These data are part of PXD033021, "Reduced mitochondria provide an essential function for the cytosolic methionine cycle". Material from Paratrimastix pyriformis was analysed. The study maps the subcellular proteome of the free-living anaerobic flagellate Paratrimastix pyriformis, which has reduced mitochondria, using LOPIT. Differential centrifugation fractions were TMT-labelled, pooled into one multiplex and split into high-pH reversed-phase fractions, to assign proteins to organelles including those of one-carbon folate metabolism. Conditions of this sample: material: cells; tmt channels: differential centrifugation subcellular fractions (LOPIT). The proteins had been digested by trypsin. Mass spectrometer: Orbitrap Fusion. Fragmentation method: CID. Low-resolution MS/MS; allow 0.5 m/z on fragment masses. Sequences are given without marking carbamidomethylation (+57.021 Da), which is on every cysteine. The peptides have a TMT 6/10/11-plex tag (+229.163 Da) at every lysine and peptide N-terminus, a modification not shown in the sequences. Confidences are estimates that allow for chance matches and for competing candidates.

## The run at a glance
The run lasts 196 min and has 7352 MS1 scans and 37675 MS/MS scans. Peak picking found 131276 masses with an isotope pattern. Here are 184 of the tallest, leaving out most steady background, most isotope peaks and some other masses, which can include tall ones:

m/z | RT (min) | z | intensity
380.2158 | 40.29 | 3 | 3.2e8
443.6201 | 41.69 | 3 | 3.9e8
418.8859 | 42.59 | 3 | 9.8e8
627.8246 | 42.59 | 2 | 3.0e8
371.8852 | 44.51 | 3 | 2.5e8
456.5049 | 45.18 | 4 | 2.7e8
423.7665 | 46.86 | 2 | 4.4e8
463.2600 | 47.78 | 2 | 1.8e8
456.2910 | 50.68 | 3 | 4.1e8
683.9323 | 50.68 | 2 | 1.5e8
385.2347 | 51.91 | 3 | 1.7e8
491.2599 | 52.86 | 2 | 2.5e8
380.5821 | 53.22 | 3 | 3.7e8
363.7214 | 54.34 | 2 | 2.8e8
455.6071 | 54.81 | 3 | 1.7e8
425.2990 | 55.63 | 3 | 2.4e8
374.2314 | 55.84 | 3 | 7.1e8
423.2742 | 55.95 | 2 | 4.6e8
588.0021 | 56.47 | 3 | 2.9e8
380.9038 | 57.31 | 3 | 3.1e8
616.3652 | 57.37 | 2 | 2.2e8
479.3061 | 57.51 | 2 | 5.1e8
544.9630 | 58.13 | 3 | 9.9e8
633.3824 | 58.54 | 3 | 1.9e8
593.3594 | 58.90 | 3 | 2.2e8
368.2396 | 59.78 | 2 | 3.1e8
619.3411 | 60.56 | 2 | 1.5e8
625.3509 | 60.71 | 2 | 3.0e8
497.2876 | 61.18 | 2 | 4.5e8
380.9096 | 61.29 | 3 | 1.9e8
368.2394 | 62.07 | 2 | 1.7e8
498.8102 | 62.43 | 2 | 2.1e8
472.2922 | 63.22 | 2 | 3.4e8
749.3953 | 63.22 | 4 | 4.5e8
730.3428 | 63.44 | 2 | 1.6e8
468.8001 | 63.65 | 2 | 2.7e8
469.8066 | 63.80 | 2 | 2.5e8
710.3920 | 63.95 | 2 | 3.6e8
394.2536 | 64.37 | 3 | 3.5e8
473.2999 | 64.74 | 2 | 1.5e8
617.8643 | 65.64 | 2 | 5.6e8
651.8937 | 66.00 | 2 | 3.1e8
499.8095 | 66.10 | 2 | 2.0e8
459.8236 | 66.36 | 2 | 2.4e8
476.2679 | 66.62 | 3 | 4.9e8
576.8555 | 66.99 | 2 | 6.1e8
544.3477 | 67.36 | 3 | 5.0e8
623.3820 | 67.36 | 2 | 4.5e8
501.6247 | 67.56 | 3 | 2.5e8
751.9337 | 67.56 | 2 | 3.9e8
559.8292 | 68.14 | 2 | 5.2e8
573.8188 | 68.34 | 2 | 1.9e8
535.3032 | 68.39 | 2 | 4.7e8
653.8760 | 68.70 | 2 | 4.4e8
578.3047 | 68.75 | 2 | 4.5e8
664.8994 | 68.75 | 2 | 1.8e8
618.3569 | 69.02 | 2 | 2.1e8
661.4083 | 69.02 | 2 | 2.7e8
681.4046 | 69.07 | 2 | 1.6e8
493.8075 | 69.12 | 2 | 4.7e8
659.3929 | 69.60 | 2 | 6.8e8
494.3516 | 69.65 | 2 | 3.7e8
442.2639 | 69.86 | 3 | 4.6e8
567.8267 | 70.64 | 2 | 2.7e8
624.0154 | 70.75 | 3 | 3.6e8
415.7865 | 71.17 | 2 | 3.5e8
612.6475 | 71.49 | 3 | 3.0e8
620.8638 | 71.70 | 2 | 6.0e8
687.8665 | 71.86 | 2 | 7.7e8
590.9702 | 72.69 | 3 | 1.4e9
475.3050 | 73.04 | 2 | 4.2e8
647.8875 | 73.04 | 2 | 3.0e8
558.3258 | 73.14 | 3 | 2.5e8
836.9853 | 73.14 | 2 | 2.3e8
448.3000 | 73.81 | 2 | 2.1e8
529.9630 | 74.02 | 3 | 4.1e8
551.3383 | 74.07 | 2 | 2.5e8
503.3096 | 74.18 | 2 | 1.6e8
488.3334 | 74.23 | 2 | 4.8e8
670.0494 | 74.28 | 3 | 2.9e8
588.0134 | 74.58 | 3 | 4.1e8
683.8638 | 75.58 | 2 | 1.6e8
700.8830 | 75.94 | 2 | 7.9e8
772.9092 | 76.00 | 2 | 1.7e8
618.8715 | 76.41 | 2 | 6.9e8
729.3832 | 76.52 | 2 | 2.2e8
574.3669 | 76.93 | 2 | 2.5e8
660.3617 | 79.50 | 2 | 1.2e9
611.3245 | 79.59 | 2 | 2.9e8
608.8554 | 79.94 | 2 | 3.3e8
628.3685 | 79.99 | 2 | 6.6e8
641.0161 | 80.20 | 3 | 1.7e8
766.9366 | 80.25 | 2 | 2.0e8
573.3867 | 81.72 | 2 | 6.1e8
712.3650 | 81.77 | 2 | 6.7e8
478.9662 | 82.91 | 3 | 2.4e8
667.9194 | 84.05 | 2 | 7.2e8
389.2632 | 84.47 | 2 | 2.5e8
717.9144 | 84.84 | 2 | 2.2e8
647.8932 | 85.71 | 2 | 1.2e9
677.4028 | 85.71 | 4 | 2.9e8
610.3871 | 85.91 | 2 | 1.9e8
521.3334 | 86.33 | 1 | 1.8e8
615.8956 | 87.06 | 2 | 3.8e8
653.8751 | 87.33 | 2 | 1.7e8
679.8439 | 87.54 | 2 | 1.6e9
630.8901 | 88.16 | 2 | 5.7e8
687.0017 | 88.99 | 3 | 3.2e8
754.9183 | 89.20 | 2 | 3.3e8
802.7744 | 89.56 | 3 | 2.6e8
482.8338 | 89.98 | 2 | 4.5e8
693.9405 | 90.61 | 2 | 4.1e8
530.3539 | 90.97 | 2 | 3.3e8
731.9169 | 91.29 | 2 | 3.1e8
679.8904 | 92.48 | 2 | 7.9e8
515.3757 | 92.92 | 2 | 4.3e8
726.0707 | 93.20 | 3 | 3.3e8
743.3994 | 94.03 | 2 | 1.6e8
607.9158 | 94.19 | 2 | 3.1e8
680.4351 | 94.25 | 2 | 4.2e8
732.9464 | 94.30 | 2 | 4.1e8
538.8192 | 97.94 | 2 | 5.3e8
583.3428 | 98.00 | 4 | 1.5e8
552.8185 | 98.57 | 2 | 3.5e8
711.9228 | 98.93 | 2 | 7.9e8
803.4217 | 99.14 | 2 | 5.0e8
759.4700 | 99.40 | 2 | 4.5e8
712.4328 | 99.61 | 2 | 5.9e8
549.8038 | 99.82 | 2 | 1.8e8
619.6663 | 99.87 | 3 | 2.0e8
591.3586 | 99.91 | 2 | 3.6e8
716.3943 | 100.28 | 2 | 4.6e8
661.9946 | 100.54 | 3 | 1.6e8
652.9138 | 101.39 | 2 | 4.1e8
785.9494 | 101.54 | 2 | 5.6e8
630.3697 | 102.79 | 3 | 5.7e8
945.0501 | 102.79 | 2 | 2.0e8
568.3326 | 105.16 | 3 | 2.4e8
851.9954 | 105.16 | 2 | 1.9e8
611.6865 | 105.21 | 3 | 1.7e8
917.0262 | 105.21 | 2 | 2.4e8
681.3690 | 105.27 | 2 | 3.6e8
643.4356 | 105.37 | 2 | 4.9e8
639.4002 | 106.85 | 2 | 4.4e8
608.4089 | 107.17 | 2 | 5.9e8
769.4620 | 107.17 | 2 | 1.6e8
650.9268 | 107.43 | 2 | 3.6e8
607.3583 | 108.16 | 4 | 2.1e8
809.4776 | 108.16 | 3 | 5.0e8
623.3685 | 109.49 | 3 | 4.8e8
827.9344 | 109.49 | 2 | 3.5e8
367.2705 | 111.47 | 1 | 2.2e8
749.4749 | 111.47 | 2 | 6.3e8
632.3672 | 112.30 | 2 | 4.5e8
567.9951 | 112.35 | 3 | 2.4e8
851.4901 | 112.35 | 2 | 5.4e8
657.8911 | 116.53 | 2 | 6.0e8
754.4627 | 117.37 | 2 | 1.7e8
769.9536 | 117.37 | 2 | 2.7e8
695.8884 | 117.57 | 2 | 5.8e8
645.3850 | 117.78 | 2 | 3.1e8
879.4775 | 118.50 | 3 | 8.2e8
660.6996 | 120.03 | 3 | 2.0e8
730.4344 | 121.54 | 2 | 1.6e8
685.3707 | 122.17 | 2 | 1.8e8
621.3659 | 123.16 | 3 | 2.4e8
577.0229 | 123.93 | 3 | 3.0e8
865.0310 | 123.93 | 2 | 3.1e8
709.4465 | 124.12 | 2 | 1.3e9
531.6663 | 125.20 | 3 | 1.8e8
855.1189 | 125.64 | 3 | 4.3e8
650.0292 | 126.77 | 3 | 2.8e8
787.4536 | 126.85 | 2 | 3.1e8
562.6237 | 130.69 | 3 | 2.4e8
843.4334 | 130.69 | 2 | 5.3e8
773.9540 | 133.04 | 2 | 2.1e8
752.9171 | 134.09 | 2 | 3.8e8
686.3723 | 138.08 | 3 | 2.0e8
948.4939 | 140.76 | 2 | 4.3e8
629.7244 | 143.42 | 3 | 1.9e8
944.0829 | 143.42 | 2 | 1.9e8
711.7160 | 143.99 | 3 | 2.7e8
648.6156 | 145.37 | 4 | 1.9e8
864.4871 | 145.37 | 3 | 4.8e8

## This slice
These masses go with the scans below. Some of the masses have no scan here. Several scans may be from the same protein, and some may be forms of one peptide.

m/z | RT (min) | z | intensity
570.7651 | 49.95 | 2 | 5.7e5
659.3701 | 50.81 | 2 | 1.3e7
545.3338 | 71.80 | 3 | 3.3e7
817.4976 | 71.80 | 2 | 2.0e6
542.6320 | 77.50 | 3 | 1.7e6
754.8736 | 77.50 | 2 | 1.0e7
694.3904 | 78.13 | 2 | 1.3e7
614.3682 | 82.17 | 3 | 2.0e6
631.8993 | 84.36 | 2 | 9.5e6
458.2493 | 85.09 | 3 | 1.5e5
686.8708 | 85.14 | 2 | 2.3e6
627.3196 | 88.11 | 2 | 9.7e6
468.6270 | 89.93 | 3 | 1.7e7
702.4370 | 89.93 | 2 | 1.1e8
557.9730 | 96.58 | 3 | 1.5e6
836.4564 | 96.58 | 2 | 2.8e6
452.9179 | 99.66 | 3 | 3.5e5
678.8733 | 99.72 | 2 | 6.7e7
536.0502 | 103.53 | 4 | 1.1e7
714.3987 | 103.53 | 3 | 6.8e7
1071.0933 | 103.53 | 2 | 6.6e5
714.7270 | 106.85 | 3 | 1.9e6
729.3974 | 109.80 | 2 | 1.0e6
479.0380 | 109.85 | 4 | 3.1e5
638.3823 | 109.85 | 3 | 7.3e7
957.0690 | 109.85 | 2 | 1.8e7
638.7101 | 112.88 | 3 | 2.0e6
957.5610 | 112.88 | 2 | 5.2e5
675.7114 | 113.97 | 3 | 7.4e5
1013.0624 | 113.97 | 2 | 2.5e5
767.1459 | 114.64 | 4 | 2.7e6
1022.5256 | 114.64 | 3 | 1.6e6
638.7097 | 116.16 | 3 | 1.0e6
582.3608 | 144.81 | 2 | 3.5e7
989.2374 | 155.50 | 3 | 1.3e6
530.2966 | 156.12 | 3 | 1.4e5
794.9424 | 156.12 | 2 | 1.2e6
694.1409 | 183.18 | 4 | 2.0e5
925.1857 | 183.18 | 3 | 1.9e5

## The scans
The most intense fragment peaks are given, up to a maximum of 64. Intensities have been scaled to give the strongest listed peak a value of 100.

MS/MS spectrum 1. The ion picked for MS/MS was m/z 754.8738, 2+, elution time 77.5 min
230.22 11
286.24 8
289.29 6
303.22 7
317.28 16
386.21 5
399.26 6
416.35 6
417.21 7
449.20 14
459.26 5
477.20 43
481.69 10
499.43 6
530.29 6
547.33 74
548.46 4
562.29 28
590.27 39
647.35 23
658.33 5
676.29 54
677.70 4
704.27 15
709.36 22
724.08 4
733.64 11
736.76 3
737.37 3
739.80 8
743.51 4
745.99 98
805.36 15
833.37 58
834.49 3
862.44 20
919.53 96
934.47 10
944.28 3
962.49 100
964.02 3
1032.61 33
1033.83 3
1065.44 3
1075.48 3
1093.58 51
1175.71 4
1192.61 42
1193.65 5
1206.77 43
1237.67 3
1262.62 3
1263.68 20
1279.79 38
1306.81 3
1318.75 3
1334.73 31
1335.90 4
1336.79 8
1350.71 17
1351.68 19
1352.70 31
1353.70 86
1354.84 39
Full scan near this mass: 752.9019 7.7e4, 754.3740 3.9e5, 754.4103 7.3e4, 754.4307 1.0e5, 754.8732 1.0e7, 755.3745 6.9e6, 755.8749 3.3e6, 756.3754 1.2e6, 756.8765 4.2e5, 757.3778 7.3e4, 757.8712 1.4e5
Sequences that fit:
1. SCIGGEEMLGAR (firm)
Ion assignments: y3-17 (286.24), a1 (289.29), y3 (303.22), b1 (317.28), y4-17 (399.26), y4 (416.35), a2 (449.20), b2-18 (459.26), b2 (477.20), y5-17 (530.29), y5 (547.33), y5+i (548.46), a3 (562.29), b3 (590.27), b4 (647.35), y6-18 (658.33), y6 (676.29), b5 (704.27), parent-18(2+) (745.99), y7 (805.36), b6 (833.37), b6+i (834.49), y8 (862.44), y9 (919.53), a7 (934.47), b7 (962.49), y10 (1032.61), b8-18 (1075.48), b8 (1093.58), y11-17 (1175.71), y11 (1192.61), y11+i (1193.65), b9 (1206.77), b10 (1263.68), b11 (1334.73), b11+i (1335.90)

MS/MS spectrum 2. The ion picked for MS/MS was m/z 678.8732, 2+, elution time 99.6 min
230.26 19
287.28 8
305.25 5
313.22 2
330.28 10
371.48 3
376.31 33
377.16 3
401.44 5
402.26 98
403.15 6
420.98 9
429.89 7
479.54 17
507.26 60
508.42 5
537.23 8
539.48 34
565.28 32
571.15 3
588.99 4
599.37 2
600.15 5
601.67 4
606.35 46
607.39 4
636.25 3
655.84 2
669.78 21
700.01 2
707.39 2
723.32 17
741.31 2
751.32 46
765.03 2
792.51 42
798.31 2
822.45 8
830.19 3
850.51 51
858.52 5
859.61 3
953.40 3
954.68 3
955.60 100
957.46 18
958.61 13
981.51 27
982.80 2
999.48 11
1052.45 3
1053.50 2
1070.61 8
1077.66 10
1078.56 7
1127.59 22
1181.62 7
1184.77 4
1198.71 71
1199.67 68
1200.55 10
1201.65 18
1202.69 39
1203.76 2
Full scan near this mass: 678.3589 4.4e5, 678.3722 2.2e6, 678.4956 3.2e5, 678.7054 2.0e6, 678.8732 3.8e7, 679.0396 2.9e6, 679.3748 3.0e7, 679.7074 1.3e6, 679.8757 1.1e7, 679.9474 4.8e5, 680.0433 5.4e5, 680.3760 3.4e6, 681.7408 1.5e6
Sequences that fit:
1. GDYWVMK (firm)
Ion assignments: b1 (287.28), y1 (376.31), y1+i (377.16), b2 (402.26), b2+i (403.15), y2 (507.26), y2+i (508.42), a3 (537.23), b3 (565.28), y3 (606.35), y3+i (607.39), parent-18(2+) (669.78), a4 (723.32), b4 (751.32), y4 (792.51), a5 (822.45), b5 (850.51), y5 (955.60), b6 (981.51), y6 (1070.61)

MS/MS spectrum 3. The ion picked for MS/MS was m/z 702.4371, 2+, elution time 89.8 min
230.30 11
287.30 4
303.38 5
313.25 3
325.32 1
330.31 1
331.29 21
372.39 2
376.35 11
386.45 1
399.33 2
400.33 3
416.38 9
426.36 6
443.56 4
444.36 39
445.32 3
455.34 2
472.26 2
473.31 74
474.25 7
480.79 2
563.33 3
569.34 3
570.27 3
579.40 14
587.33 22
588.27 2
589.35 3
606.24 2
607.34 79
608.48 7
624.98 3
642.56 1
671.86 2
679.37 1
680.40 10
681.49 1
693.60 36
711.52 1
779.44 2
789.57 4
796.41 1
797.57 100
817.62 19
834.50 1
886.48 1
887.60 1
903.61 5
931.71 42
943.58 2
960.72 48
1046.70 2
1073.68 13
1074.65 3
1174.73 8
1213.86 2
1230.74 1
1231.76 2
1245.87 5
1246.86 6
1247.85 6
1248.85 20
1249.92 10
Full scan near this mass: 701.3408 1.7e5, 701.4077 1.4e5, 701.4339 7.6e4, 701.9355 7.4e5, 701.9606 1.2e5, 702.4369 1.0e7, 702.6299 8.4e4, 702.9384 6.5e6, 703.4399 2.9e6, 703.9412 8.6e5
Sequences that fit:
1. TIYPINPK (firm)
Ion assignments: a1 (303.38), b1 (331.29), y1 (376.35), a2 (416.38), b2-18 (426.36), b2 (444.36), b2+i (445.32), y2-18 (455.34), y2 (473.31), y2+i (474.25), y6(2+) (480.79), y3-18 (569.34), y3-17 (570.27), a3 (579.40), y3 (587.33), y3+i (588.27), b3-18 (589.35), b3 (607.34), b3+i (608.48), parent-18(2+) (693.60), a5 (789.57), y5 (797.57), b5 (817.62), a6 (903.61), b6 (931.71), y6 (960.72), y7 (1073.68), y7+i (1074.65)

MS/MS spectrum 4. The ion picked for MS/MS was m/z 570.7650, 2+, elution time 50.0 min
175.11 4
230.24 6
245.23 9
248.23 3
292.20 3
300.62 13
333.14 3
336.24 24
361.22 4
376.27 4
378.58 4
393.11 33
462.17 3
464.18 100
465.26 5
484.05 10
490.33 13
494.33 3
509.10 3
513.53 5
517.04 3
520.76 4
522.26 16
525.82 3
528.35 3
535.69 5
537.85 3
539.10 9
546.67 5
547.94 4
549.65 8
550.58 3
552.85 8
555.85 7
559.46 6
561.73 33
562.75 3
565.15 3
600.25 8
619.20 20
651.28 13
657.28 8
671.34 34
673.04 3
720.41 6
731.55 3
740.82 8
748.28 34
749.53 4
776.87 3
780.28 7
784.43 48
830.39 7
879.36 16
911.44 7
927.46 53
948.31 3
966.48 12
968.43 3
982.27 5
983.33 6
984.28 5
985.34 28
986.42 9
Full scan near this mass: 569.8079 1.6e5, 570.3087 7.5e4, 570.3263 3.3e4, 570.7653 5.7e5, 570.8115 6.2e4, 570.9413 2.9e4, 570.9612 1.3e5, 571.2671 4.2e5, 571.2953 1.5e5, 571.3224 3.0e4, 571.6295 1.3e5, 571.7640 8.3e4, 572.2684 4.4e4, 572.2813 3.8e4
Sequences that fit:
1. MEEEMSR (firm)
Ion assignments: y1 (175.11), y2-17 (245.23), a1 (333.14), b1 (361.22), y3 (393.11), a2 (462.17), b2 (490.33), y4 (522.26), parent-18(2+) (561.73), b3 (619.20), y5 (651.28), b4 (748.28), y6 (780.28), b5 (879.36), b6-18 (948.31), b6 (966.48)

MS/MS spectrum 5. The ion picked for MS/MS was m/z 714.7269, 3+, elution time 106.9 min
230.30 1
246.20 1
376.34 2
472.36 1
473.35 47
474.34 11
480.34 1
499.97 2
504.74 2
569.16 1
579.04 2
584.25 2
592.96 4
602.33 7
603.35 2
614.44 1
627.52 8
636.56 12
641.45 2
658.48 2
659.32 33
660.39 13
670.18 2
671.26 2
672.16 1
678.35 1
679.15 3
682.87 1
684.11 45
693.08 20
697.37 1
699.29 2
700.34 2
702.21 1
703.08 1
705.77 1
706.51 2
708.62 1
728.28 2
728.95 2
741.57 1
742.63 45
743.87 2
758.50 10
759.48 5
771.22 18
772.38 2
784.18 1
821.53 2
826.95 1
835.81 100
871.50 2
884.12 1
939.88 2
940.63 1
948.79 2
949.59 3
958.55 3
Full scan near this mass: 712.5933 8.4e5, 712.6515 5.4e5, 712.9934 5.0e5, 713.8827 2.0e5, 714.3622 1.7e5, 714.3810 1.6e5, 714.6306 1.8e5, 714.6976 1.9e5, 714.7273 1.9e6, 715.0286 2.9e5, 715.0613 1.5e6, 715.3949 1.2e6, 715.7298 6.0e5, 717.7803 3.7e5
Sequences that fit:
1. LHPEYQ[+0.9840]WSLVGEPK (firm)
Ion assignments: y1 (376.34), y2 (473.35), y2+i (474.34), b6(2+) (499.97), b7(2+) (592.96), y3 (602.33), y3+i (603.35), b8-18(2+) (627.52), b8(2+) (636.56), y4-18 (641.45), y4 (659.32), y4+i (660.39), b9-18(2+) (684.11), b9(2+) (693.08), b4 (706.51), b10(2+) (742.63), y5 (758.50), y5+i (759.48), b11(2+) (771.22), b12(2+) (835.81), y6 (871.50), y7 (958.55)

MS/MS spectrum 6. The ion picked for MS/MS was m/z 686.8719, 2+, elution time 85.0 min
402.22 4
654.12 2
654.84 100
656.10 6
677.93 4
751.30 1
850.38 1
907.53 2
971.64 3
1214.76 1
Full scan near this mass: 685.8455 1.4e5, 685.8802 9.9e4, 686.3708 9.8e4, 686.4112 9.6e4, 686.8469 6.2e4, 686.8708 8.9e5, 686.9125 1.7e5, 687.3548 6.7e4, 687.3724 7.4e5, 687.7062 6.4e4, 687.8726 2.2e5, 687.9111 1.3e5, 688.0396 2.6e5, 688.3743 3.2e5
Compared with scan 2, the neutral mass is about 16.00 Da heavier. Recurring here: that scan's b2, b4 and b5. Moved by the same mass: scan 2's y5 to 971.64.
Sequences that fit:
1. GDYWVM[+15.9949]K (good)
Ion assignments: b2 (402.22), parent-18(2+) (677.93), b4 (751.30), b5 (850.38), y5 (971.64)

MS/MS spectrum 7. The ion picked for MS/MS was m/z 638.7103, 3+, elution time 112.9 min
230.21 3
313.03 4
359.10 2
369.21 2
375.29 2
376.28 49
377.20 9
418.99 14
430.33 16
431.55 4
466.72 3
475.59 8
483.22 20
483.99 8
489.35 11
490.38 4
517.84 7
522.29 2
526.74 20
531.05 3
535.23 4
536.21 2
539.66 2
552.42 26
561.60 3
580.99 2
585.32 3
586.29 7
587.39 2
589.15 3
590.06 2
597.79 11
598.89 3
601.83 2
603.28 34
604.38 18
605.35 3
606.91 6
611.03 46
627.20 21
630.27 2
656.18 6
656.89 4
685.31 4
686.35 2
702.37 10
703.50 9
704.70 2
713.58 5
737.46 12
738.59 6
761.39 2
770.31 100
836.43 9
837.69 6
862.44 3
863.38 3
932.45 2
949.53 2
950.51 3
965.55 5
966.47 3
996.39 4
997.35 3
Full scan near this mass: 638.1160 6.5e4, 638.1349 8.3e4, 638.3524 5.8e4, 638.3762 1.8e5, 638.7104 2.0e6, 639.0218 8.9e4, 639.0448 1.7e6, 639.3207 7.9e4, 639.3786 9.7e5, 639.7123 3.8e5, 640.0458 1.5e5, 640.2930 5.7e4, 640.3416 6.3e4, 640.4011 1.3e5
Sequences that fit:
1. TVPPIVQ[+0.9840]SCVNLK (firm)
Ion assignments: y1 (376.28), y1+i (377.20), b6(2+) (418.99), b2 (430.33), b7(2+) (483.22), y2 (489.35), y2+i (490.38), b8(2+) (526.74), b9-18(2+) (597.79), y3 (603.28), b9(2+) (606.91), y4 (702.37), b11(2+) (713.58), b5 (737.46), b5+i (738.59), b12(2+) (770.31), b6 (836.43), y5 (862.44), y6 (949.53), b7 (965.55), b7+i (966.47)

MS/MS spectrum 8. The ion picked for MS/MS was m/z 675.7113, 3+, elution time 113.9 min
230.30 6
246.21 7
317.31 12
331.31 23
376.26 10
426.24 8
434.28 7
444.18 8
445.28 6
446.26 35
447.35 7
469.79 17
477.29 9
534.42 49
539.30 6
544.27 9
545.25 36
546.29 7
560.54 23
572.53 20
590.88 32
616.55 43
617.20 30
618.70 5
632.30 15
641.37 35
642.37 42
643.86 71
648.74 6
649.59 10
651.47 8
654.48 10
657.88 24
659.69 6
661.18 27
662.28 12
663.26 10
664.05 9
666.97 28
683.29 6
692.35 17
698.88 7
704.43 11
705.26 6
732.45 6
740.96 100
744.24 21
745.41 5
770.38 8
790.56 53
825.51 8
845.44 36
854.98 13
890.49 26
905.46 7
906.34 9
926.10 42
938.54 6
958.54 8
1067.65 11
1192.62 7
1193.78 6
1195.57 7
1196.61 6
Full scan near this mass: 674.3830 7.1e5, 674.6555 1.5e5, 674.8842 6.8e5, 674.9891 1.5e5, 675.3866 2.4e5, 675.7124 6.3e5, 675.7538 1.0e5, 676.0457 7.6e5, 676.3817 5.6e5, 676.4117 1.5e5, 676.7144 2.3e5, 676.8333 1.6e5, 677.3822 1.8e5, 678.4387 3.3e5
Sequences that fit:
1. TPTLPQAEITQAVEAAR (firm)
Ion assignments: y2 (246.21), y3 (317.31), b1 (331.31), b6(2+) (434.28), y4 (446.26), y4+i (447.35), b7(2+) (469.79), b8(2+) (534.42), y10(2+) (544.27), y5 (545.25), y5+i (546.29), b9(2+) (590.88), b10-18(2+) (632.30), b10(2+) (641.37), b4 (642.37), y12(2+) (643.86), y13(2+) (692.35), b12(2+) (740.96), b13(2+) (790.56), y8 (845.44), b14(2+) (854.98), b15(2+) (890.49), b16(2+) (926.10), b7 (938.54), y9 (958.54), b8 (1067.65)

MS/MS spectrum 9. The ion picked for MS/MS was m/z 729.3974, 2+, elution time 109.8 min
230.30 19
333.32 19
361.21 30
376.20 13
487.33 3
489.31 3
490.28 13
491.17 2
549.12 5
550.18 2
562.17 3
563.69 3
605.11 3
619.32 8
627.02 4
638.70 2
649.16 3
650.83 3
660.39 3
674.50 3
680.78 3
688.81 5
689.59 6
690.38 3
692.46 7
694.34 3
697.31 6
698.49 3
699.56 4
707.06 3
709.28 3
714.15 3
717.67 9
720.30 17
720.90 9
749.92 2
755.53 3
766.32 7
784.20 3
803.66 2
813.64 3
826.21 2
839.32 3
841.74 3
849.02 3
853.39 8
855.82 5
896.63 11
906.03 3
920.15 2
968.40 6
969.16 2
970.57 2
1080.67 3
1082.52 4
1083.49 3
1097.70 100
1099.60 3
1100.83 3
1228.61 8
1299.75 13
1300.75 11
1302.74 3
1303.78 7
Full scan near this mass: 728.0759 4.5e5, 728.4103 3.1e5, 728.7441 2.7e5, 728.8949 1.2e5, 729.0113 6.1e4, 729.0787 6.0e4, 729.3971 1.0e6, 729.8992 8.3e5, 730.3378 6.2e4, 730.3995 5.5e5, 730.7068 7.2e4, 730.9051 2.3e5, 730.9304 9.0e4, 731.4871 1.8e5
Sequences that fit:
1. MPFSFENK (firm)
Ion assignments: a1 (333.32), b1 (361.21), y1 (376.20), y2 (490.28), y2+i (491.17), y3 (619.32), b4 (692.46), parent-18(2+) (720.30), y4 (766.32), b5 (839.32), y5 (853.39), b6 (968.40), b7 (1082.52), b7+i (1083.49), y7 (1097.70)

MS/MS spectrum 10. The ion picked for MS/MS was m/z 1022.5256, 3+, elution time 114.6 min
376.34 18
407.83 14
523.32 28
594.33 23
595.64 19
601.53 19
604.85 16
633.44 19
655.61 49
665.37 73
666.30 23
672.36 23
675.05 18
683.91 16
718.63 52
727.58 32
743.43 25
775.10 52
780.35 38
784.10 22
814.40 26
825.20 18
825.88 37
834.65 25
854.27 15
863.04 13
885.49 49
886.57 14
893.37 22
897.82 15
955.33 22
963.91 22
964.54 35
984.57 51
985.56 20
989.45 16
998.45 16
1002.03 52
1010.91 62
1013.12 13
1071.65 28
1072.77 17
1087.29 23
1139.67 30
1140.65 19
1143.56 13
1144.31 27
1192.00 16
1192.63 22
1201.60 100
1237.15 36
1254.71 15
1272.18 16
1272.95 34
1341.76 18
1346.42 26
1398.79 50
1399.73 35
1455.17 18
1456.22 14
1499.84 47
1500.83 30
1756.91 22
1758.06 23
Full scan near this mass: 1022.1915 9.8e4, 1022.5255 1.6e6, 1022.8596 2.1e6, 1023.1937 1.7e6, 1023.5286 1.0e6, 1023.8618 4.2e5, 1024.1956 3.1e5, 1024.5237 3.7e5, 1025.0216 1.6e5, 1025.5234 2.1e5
Sequences that fit:
1. TQAAAAAAVSHTGSLTGSDDMLDAAFK (firm)
Ion assignments: y1 (376.34), y2 (523.32), y3 (594.33), b4 (601.53), b11(2+) (604.85), b12(2+) (655.61), y4 (665.37), y4+i (666.30), b5 (672.36), b13-18(2+) (675.05), b13(2+) (683.91), b14-18(2+) (718.63), b14(2+) (727.58), b6 (743.43), y21(3+) or b15-18(2+) (775.10), y5 (780.35), b15(2+) (784.10), b7 (814.40), b16(2+) (834.65), b17(2+) (863.04), b8 (885.49), b8+i (886.57), y6 (893.37), b19-18(2+) or b19-17(2+) (955.33), b19(2+) (963.91), b9 (984.57), b9+i (985.56), y17(2+) (998.45), b10 (1071.65), b10+i (1072.77), b21(2+) (1087.29), y8 (1139.67), y8+i (1140.65), b22(2+) (1143.56), y9 (1254.71), b25(2+) (1272.18), y10 (1341.76), y11 (1398.79), y11+i (1399.73), y12 (1499.84), y12+i (1500.83), y15 (1756.91), y15+i (1758.06)

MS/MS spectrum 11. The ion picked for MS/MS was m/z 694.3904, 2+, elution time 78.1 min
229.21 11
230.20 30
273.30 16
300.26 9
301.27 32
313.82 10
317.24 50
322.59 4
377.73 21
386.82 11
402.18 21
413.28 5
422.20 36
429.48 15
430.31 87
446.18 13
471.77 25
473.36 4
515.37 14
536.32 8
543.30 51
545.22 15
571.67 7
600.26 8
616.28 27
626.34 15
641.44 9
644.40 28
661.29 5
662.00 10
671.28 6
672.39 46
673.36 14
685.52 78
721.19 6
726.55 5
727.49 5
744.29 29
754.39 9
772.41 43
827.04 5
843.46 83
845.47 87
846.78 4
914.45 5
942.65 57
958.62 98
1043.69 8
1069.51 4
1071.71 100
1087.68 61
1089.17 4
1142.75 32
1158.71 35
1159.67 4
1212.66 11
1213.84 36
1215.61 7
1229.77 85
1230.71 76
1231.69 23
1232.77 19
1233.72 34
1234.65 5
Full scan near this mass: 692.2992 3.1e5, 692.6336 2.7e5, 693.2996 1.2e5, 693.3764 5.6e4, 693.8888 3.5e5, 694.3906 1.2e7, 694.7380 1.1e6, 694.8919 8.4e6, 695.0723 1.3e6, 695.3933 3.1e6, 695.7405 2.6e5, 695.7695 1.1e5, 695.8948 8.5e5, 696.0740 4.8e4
Relative to scan 8, the neutral mass is about 637.35 Da lighter. Recurring here: that scan's y3, y4, y5, y8 and y9. Shifted by that mass: that scan's b7 to 301.27 (b1 here), b8 to 430.31 (b2 here).
Sequences that fit:
1. AEITQAVEAAR (firm)
Ion assignments: y2-17 (229.21), a1 (273.30), b1 (301.27), y3 (317.24), a2 (402.18), b2-17 (413.28), b2 (430.31), y4 (446.18), a3 (515.37), b3 (543.30), y5 (545.22), y6 (616.28), b4-18 (626.34), b4 (644.40), parent-18(2+) (685.52), y7-18 (726.55), y7 (744.29), b5-18 (754.39), b5 (772.41), b6 (843.46), y8 (845.47), b7 (942.65), y9 (958.62), a8 (1043.69), y10-18 (1069.51), b8 (1071.71), y10 (1087.68), b9 (1142.75), b10 (1213.84)

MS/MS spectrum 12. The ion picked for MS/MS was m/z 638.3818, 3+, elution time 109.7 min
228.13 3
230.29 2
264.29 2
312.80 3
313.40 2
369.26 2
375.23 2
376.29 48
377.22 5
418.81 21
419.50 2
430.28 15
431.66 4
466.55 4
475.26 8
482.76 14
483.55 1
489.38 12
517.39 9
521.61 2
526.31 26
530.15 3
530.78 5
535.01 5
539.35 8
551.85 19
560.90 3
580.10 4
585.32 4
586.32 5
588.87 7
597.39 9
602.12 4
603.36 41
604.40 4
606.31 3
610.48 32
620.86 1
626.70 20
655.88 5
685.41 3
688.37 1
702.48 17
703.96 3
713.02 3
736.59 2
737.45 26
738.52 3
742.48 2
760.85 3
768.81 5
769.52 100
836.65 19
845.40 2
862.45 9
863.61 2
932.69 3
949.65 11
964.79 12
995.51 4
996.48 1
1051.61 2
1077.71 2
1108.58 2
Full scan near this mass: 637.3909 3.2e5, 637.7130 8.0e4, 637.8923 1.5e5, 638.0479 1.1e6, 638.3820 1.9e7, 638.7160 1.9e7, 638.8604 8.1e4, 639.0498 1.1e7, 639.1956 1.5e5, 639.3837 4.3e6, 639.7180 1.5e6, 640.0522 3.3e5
Compared with scan 7, this peptide measures about 0.99 Da lighter. Recurring here: that scan's b7(2+), b8(2+), y1, y2, y3, y4, y5 and y6.
Sequences that fit:
1. TVPPIVQSCVNLK (firm)
Ion assignments: y1 (376.29), y1+i (377.22), b6(2+) (418.81), b2 (430.28), y6(2+) (475.26), b7(2+) (482.76), y2 (489.38), b8-18(2+) (517.39), b8(2+) (526.31), y7(2+) (539.35), y3-18 (585.32), y8(2+) (588.87), b9-18(2+) (597.39), y3 (603.36), y3+i (604.40), b10(2+) (655.88), y4 (702.48), b11-18(2+) (703.96), b11(2+) (713.02), b5 (737.45), b5+i (738.52), y11(2+) (742.48), b12(2+) (769.52), b6 (836.65), y5 (862.45), y5+i (863.61), y6 (949.65), b8 (1051.61)

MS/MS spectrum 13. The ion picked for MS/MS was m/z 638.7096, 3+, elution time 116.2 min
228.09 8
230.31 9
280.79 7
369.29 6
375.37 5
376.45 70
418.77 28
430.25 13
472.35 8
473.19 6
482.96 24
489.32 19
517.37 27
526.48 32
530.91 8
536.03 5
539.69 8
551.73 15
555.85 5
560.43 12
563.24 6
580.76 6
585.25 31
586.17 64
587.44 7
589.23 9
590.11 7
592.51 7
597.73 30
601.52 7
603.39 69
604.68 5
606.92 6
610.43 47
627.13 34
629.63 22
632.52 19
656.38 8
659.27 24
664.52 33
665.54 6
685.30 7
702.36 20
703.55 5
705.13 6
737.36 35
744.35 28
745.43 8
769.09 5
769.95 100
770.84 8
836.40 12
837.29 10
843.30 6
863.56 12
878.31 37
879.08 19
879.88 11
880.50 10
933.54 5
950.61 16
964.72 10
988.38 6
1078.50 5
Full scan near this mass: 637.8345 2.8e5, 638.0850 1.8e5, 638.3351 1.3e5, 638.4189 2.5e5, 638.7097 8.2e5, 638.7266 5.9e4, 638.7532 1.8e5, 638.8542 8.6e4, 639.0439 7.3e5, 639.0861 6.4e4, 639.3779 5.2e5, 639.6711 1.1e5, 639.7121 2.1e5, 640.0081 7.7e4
Sequences that fit:
1. TVPPIVQSCVN[+0.9840]LK (speculative)
2. TVPPIVQ[+0.9840]SCVNLK (speculative)
The site of the modification is ambiguous.
Ion assignments (top candidate): y1 (376.45), b6(2+) (418.77), b2 (430.25), y2-17 (472.35), b7(2+) (482.96), y2 (489.32), b8-18(2+) (517.37), b8(2+) (526.48), y7-18(2+) (530.91), y7(2+) (539.69), y8(2+) (589.23), b5 (737.36), b12(2+) (769.95), b6 (836.40), y5 (863.56), y6-17 (933.54), y6 (950.61), b7 (964.72), y7 (1078.50)

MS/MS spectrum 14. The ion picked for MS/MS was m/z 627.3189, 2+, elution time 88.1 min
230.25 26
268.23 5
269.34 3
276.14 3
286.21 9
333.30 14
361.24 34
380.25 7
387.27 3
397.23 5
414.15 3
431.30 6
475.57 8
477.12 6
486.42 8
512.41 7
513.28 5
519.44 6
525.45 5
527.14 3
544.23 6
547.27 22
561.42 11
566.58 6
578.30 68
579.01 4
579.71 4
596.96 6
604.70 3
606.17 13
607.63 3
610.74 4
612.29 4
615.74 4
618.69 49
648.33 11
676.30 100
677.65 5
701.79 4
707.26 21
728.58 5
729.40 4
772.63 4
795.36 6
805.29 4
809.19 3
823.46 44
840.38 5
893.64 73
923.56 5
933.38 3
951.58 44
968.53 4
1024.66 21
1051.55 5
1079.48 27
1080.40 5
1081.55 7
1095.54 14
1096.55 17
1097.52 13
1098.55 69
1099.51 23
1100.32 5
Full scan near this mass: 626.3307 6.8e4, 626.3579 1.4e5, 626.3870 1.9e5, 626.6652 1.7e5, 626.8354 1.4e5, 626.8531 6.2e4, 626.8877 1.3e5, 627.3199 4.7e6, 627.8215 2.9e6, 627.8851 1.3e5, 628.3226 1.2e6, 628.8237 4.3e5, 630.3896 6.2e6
Sequences that fit:
1. MWEFQQR (firm)
Ion assignments: y2-17 (286.21), a1 (333.30), b1 (361.24), y3-17 (414.15), y3 (431.30), a2 (519.44), b2 (547.27), y4 (578.30), parent-18(2+) (618.69), a3 (648.33), b3 (676.30), y5 (707.26), a4 (795.36), b4-18 (805.29), b4 (823.46), y6 (893.64), b5-18 (933.38), b5 (951.58), a6 (1051.55), b6 (1079.48), b6+i (1080.40)

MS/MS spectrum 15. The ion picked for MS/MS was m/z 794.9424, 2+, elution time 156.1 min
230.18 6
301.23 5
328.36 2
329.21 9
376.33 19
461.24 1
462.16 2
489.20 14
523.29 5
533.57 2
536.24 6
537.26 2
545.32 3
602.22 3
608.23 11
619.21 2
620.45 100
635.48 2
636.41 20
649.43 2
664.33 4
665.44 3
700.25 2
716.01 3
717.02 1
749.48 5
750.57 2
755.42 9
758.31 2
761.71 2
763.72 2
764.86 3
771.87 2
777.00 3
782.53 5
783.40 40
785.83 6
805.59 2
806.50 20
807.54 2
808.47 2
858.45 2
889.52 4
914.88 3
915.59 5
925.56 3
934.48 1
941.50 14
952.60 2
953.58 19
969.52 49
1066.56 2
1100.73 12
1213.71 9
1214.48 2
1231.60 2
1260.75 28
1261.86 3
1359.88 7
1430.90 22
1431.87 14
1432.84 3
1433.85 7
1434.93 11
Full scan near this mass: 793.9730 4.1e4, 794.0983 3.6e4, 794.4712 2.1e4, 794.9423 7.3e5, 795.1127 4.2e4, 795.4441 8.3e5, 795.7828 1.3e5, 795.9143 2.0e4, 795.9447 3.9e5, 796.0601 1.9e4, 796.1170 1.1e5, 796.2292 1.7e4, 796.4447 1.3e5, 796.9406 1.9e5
Sequences that fit:
1. VCFFWPFK (firm)
Ion assignments: a1 (301.23), b1 (329.21), y1 (376.33), b2 (489.20), y2 (523.29), a3 (608.23), y3 (620.45), b3 (636.41), a4 (755.42), b4 (783.40), y4 (806.50), y4+i (807.54), a5 (941.50), y5 (953.58), b5 (969.52), b6 (1066.56), y6 (1100.73), b7 (1213.71), y7 (1260.75), y7+i (1261.86)

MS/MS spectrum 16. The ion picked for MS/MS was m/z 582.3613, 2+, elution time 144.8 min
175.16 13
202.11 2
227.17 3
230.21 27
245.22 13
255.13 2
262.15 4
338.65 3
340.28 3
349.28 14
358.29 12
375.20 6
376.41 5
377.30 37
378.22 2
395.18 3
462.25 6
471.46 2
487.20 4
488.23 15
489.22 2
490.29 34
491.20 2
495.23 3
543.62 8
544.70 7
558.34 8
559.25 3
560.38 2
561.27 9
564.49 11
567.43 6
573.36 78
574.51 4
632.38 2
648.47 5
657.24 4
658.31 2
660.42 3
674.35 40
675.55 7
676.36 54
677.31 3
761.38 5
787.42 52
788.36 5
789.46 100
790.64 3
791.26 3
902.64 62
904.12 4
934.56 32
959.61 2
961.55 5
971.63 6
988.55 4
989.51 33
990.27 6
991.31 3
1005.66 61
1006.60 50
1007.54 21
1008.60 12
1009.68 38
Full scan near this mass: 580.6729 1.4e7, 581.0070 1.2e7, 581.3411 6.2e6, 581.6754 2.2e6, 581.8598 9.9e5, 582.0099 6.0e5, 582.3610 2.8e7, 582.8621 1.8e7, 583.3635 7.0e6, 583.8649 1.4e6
Sequences that fit:
1. FLWLLSR (firm)
Ion assignments: y1 (175.16), y2 (262.15), a1 (349.28), y3 (375.20), b1 (377.30), b1+i (378.22), a2 (462.25), y4 (488.23), y4+i (489.22), b2 (490.29), b2+i (491.20), parent-18(2+) (573.36), a3 (648.47), y5-17 (657.24), y5 (674.35), b3 (676.36), b3+i (677.31), y6 (787.42), y6+i (788.36), b4 (789.46), b4+i (790.64), b5 (902.64), a6 (961.55), b6-18 (971.63), b6 (989.51)

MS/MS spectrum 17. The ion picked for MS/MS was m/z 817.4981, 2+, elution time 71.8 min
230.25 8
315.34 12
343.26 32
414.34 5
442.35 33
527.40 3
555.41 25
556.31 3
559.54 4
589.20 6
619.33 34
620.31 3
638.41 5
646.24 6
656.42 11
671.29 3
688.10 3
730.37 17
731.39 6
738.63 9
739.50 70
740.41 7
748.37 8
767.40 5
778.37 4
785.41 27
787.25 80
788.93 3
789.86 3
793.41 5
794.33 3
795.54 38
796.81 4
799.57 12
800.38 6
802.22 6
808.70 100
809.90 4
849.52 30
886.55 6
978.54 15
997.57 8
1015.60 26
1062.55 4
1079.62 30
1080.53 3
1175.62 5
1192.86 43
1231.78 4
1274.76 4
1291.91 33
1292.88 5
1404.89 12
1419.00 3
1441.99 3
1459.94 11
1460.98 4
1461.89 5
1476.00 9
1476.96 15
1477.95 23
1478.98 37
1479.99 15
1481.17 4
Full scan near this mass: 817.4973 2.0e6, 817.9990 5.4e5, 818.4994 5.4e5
Sequences that fit:
1. LVLTETESKR (firm)
Ion assignments: a1 (315.34), b1 (343.26), a2 (414.34), b2 (442.35), a3 (527.40), b3 (555.41), b3+i (556.31), y3 (619.33), y3+i (620.31), b4-18 (638.41), b4 (656.42), y4-18 or b9(2+) (730.37), y4 (748.37), b5 (785.41), parent-18(2+) (808.70), y5 (849.52), b6 (886.55), y6 (978.54), b7-18 (997.57), b7 (1015.60), y7-17 (1062.55), y7 (1079.62), y7+i (1080.53), y8-17 (1175.62), y8 (1192.86), y9-17 (1274.76), y9 (1291.91), y9+i (1292.88), b9-18 (1441.99), b9 (1459.94), b9+i (1460.98)

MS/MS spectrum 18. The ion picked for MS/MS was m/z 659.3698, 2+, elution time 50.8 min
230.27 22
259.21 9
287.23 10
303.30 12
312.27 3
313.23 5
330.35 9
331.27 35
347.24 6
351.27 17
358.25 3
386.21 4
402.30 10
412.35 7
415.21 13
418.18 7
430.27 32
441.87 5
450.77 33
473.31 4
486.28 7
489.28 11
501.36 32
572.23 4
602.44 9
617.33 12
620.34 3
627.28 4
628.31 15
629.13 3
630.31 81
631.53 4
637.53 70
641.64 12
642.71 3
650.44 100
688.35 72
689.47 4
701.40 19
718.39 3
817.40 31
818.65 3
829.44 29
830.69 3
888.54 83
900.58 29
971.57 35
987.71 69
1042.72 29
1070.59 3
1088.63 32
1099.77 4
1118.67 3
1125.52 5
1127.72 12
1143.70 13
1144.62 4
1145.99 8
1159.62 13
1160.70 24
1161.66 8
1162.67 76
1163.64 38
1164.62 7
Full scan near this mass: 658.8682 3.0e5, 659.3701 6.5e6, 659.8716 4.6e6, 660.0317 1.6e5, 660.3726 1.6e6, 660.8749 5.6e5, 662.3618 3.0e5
Sequences that fit:
1. TVAEAQAAATR (firm)
Ion assignments: y2-17 (259.21), a1 (303.30), y3-17 (330.35), b1 (331.27), y3 (347.24), a2 (402.30), b2-18 (412.35), y4 (418.18), b2 (430.27), a3 (473.31), y5 (489.28), b3 (501.36), a4 (602.44), y6 (617.33), b4 (630.31), parent-18(2+) (650.44), y7 (688.35), y7+i (689.47), b5 (701.40), y8 (817.40), b6 (829.44), y9 (888.54), b7 (900.58), b8 (971.57), y10 (987.71), b9 (1042.72), b10-18 (1125.52), b10 (1143.70), b10+i (1144.62)

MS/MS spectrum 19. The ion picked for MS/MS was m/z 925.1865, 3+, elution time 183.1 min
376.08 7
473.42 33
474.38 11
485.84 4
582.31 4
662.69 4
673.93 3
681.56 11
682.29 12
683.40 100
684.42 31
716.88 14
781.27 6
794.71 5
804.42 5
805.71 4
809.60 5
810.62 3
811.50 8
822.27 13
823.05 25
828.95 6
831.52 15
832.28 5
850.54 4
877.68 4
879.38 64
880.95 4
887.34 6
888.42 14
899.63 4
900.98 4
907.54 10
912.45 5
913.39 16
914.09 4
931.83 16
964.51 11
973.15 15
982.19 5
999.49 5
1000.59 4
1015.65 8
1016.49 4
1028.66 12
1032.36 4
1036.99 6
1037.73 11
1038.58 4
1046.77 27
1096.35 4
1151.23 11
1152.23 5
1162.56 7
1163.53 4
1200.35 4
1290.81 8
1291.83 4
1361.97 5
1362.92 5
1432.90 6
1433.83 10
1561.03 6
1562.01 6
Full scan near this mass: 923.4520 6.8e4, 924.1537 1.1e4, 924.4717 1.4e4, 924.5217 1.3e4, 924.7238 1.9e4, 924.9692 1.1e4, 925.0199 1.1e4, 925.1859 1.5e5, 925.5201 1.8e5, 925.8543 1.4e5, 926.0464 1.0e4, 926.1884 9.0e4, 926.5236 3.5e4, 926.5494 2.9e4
Sequences that fit:
1. VDTIDELFQAAQTLSTQPLPK (firm)
Ion assignments: y2 (473.42), y2+i (474.38), b10(2+) (681.56), y4 (683.40), y4+i (684.42), b11(2+) (716.88), b12(2+) (781.27), y5 (811.50), b13(2+) (831.52), b14(2+) (888.42), y6 (912.45), b15(2+) (931.83), b16-18(2+) (973.15), b16(2+) (982.19), y7 (999.49), y7+i (1000.59), b7 (1015.65), b7+i (1016.49), b19(2+) (1151.23), b8 (1162.56), b8+i (1163.53), b9 (1290.81), b9+i (1291.83), b10 (1361.97), b10+i (1362.92), b11 (1432.90), b12 (1561.03), b12+i (1562.01)

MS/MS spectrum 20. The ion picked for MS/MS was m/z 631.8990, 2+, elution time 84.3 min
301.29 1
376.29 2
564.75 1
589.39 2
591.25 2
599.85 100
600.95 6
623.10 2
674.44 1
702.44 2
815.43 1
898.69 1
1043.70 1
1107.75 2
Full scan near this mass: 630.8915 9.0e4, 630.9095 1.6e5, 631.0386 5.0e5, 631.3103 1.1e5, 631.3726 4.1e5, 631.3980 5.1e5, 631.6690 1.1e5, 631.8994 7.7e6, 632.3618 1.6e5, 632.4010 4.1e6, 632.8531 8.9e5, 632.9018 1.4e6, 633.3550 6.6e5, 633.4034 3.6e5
Sequences that fit:
1. AM[+15.9949]ILNVK (good)
Ion assignments: y1 (376.29), y3 (589.39), parent-18(2+) (623.10), b4 (674.44), y4 (702.44)

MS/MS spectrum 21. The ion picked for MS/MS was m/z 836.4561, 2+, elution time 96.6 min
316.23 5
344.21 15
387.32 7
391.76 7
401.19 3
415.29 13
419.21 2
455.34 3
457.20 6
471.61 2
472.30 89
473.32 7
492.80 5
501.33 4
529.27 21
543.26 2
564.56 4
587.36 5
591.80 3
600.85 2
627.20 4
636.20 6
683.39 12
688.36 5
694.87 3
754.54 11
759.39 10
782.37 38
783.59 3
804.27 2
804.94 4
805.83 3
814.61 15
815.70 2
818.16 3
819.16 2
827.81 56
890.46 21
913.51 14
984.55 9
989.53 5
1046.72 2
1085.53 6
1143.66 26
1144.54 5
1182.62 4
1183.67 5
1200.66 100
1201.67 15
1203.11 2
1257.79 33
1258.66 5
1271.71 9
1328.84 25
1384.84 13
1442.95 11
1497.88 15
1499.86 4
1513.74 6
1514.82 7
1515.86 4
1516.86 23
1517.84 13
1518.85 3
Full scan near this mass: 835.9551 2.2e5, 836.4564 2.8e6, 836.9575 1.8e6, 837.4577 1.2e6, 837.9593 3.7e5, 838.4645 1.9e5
Sequences that fit:
1. NAGGPGVMATDALIR (firm)
Ion assignments: a1 (316.23), b1 (344.21), a2 (387.32), y3 (401.19), b2 (415.29), b3 or y4 (472.30), a4 (501.33), b4 (529.27), y5 (587.36), y12(2+) (600.85), b6 (683.39), y6 (688.36), a7 (754.54), y7 (759.39), b7 (782.37), parent-18(2+) (827.81), y8 (890.46), b8 (913.51), b9 (984.55), y9 (989.53), y10 (1046.72), b10 (1085.53), y11 (1143.66), y11+i (1144.54), y12 (1200.66), y12+i (1201.67), y13 (1257.79), y13+i (1258.66), b12 (1271.71), y14 (1328.84), b13 (1384.84), b14 (1497.88)

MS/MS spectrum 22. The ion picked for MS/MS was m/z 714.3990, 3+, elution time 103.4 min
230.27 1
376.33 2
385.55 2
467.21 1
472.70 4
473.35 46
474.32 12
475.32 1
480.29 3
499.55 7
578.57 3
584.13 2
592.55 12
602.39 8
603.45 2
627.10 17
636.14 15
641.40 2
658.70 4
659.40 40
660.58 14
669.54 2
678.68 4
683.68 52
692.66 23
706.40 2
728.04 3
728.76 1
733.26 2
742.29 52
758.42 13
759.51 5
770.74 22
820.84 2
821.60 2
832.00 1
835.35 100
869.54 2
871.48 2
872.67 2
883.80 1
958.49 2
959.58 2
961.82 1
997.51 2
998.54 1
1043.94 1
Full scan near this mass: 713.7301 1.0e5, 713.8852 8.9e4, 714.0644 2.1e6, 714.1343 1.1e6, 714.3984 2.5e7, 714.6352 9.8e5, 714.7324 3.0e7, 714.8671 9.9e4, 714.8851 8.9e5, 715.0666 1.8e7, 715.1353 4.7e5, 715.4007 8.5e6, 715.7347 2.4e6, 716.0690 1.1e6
Against scan 5, this peptide measures about 0.98 Da lighter. Shared peaks include scan 5's b11(2+), b12(2+), y2, y3, y4, y5, y6 and y7.
Sequences that fit:
1. LHPEYQWSLVGEPK (firm)
Ion assignments: y2 (473.35), y2+i (474.32), b2 (480.29), b6(2+) (499.55), b7(2+) (592.55), y3 (602.39), y3+i (603.45), b8-18(2+) (627.10), b8(2+) (636.14), y4 (659.40), y4+i (660.58), b9(2+) (692.66), b10(2+) (742.29), y5 (758.42), y5+i (759.51), b11(2+) (770.74), b12(2+) (835.35), y6 (871.48), y6+i (872.67), y7 (958.49), y7+i (959.58)

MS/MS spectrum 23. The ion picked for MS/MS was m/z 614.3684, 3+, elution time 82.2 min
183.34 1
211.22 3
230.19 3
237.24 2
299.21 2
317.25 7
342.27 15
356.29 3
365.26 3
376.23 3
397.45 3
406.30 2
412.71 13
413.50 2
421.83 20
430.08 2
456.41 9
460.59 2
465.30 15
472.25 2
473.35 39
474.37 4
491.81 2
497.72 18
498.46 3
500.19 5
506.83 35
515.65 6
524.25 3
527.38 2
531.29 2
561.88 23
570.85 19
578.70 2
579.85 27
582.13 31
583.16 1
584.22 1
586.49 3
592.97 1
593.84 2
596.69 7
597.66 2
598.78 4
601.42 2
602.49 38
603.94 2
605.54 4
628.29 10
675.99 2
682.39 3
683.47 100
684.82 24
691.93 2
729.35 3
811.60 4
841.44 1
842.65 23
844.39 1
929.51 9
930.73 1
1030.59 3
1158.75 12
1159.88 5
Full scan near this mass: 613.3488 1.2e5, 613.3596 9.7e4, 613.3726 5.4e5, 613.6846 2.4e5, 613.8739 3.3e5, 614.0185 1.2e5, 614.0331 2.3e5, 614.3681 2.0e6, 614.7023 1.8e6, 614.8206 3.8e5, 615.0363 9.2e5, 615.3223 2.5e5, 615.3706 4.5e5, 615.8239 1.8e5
Compared with scan 19, this peptide measures about 932.45 Da lighter. The peaks in common include that scan's y2, y4 and y5. Shifted by that mass, divided by the ion's charge: scan 19's b14(2+) to 421.83 (b6(2+) here), b15(2+) to 465.30 (b7(2+) here), b19(2+) to 684.82 (b11(2+) here).
Sequences that fit:
1. QAAQTLSTQPLPK (firm)
Ion assignments: y2(2+) (237.24), y4(2+) (342.27), y1 (376.23), y5(2+) (406.30), b6-18(2+) (412.71), b6(2+) (421.83), b7-18(2+) or y2-17 (456.41), b7(2+) (465.30), y2 (473.35), y2+i (474.37), b8-18(2+) (506.83), b9-18(2+) (570.85), b9(2+) (579.85), y3 (586.49), b4 or b10(2+) (628.29), y4 (683.47), b11(2+) (684.82), b5 (729.35), y5 (811.60), b6 (842.65), b7 (929.51), b8 (1030.59), b9 (1158.75), b9+i (1159.88)

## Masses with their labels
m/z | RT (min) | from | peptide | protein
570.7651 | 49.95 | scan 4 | MEEEMSR | Acetyl-CoA synthetase (A0ABQ8UIG0)
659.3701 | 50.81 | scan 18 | TVAEAQAAATR | Acetyl-CoA synthetase (A0ABQ8UIG0)
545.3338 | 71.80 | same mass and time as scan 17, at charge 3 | LVLTETESKR | Acetyl-CoA synthetase (A0ABQ8UIG0)
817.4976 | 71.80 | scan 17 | LVLTETESKR | Acetyl-CoA synthetase (A0ABQ8UIG0)
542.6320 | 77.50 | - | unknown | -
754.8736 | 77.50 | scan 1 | SCIGGEEMLGAR | Acetyl-CoA synthetase (A0ABQ8UIG0)
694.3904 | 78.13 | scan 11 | AEITQAVEAAR | Membrane protein (A0ABQ8ULF5)
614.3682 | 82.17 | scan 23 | QAAQTLSTQPLPK | Acetyl-CoA synthetase (A0ABQ8UIG0)
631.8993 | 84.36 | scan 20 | AM[+15.9949]ILNVK | Acetyl-CoA synthetase (A0ABQ8UIG0)
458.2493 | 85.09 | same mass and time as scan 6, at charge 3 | GDYWVM[+15.9949]K | Membrane protein (A0ABQ8ULF5)
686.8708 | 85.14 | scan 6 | GDYWVM[+15.9949]K | Membrane protein (A0ABQ8ULF5)
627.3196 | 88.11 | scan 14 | MWEFQQR | Acetyl-CoA synthetase (A0ABQ8UIG0)
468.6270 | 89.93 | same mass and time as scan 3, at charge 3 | TIYPINPK | Acetyl-CoA synthetase (A0ABQ8UIG0)
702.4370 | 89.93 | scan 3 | TIYPINPK | Acetyl-CoA synthetase (A0ABQ8UIG0)
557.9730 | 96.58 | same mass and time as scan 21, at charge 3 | NAGGPGVMATDALIR | Acetyl-CoA synthetase (A0ABQ8UIG0)
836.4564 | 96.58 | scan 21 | NAGGPGVMATDALIR | Acetyl-CoA synthetase (A0ABQ8UIG0)
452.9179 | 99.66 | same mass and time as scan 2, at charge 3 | GDYWVMK | Membrane protein (A0ABQ8ULF5)
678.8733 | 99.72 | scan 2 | GDYWVMK | Membrane protein (A0ABQ8ULF5)
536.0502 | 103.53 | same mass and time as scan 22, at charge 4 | LHPEYQWSLVGEPK | Membrane protein (A0ABQ8ULF5)
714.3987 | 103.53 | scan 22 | LHPEYQWSLVGEPK | Membrane protein (A0ABQ8ULF5)
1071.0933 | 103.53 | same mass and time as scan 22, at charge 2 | LHPEYQWSLVGEPK | Membrane protein (A0ABQ8ULF5)
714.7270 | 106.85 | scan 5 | LHPEYQ[+0.9840]WSLVGEPK | Membrane protein (A0ABQ8ULF5)
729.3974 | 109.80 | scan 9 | MPFSFENK | Membrane protein (A0ABQ8ULF5)
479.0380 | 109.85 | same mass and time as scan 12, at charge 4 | TVPPIVQSCVNLK | Acetyl-CoA synthetase (A0ABQ8UIG0)
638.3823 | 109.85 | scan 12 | TVPPIVQSCVNLK | Acetyl-CoA synthetase (A0ABQ8UIG0)
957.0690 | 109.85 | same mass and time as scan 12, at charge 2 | TVPPIVQSCVNLK | Acetyl-CoA synthetase (A0ABQ8UIG0)
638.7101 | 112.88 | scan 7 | TVPPIVQ[+0.9840]SCVNLK | Acetyl-CoA synthetase (A0ABQ8UIG0)
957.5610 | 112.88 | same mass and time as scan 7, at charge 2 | TVPPIVQ[+0.9840]SCVNLK | Acetyl-CoA synthetase (A0ABQ8UIG0)
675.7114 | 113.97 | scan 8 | TPTLPQAEITQAVEAAR | Membrane protein (A0ABQ8ULF5)
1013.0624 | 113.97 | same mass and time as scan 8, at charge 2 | TPTLPQAEITQAVEAAR | Membrane protein (A0ABQ8ULF5)
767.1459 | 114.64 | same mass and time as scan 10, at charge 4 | TQAAAAAAVSHTGSLTGSDDMLDAAFK | Acetyl-CoA synthetase (A0ABQ8UIG0)
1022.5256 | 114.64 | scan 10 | TQAAAAAAVSHTGSLTGSDDMLDAAFK | Acetyl-CoA synthetase (A0ABQ8UIG0)
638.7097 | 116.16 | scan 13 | TVPPIVQSCVN[+0.9840]LK (only a guess) | Acetyl-CoA synthetase (A0ABQ8UIG0), if the peptide is right
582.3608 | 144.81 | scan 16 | FLWLLSR | Membrane protein (A0ABQ8ULF5)
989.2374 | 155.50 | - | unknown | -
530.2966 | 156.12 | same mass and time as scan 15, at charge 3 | VCFFWPFK | Membrane protein (A0ABQ8ULF5)
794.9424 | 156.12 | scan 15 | VCFFWPFK | Membrane protein (A0ABQ8ULF5)
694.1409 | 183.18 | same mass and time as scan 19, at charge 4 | VDTIDELFQAAQTLSTQPLPK | Acetyl-CoA synthetase (A0ABQ8UIG0)
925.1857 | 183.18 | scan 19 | VDTIDELFQAAQTLSTQPLPK | Acetyl-CoA synthetase (A0ABQ8UIG0)

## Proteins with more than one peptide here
- Scans 1, 3, 4, 7, 10, 12, 14, 17, 18, 19, 20, 21 and 23: 12 peptides of Acetyl-CoA synthetase (PAPYR_6378, A0ABQ8UIG0). These scans cover residues 28-34, 42-49, 80-92, 113-119, 247-273, 280-300, 309-323, 413-424, 448-454, 492-501 and 518-528 of its 901 residues. Scan 13 may belong here too.
- Scans 2, 5, 6, 8, 9, 11, 15, 16 and 22: 7 peptides of Membrane protein (PAPYR_5999, A0ABQ8ULF5). These scans cover residues 138-145, 195-223 and 226-249 of its 269 residues.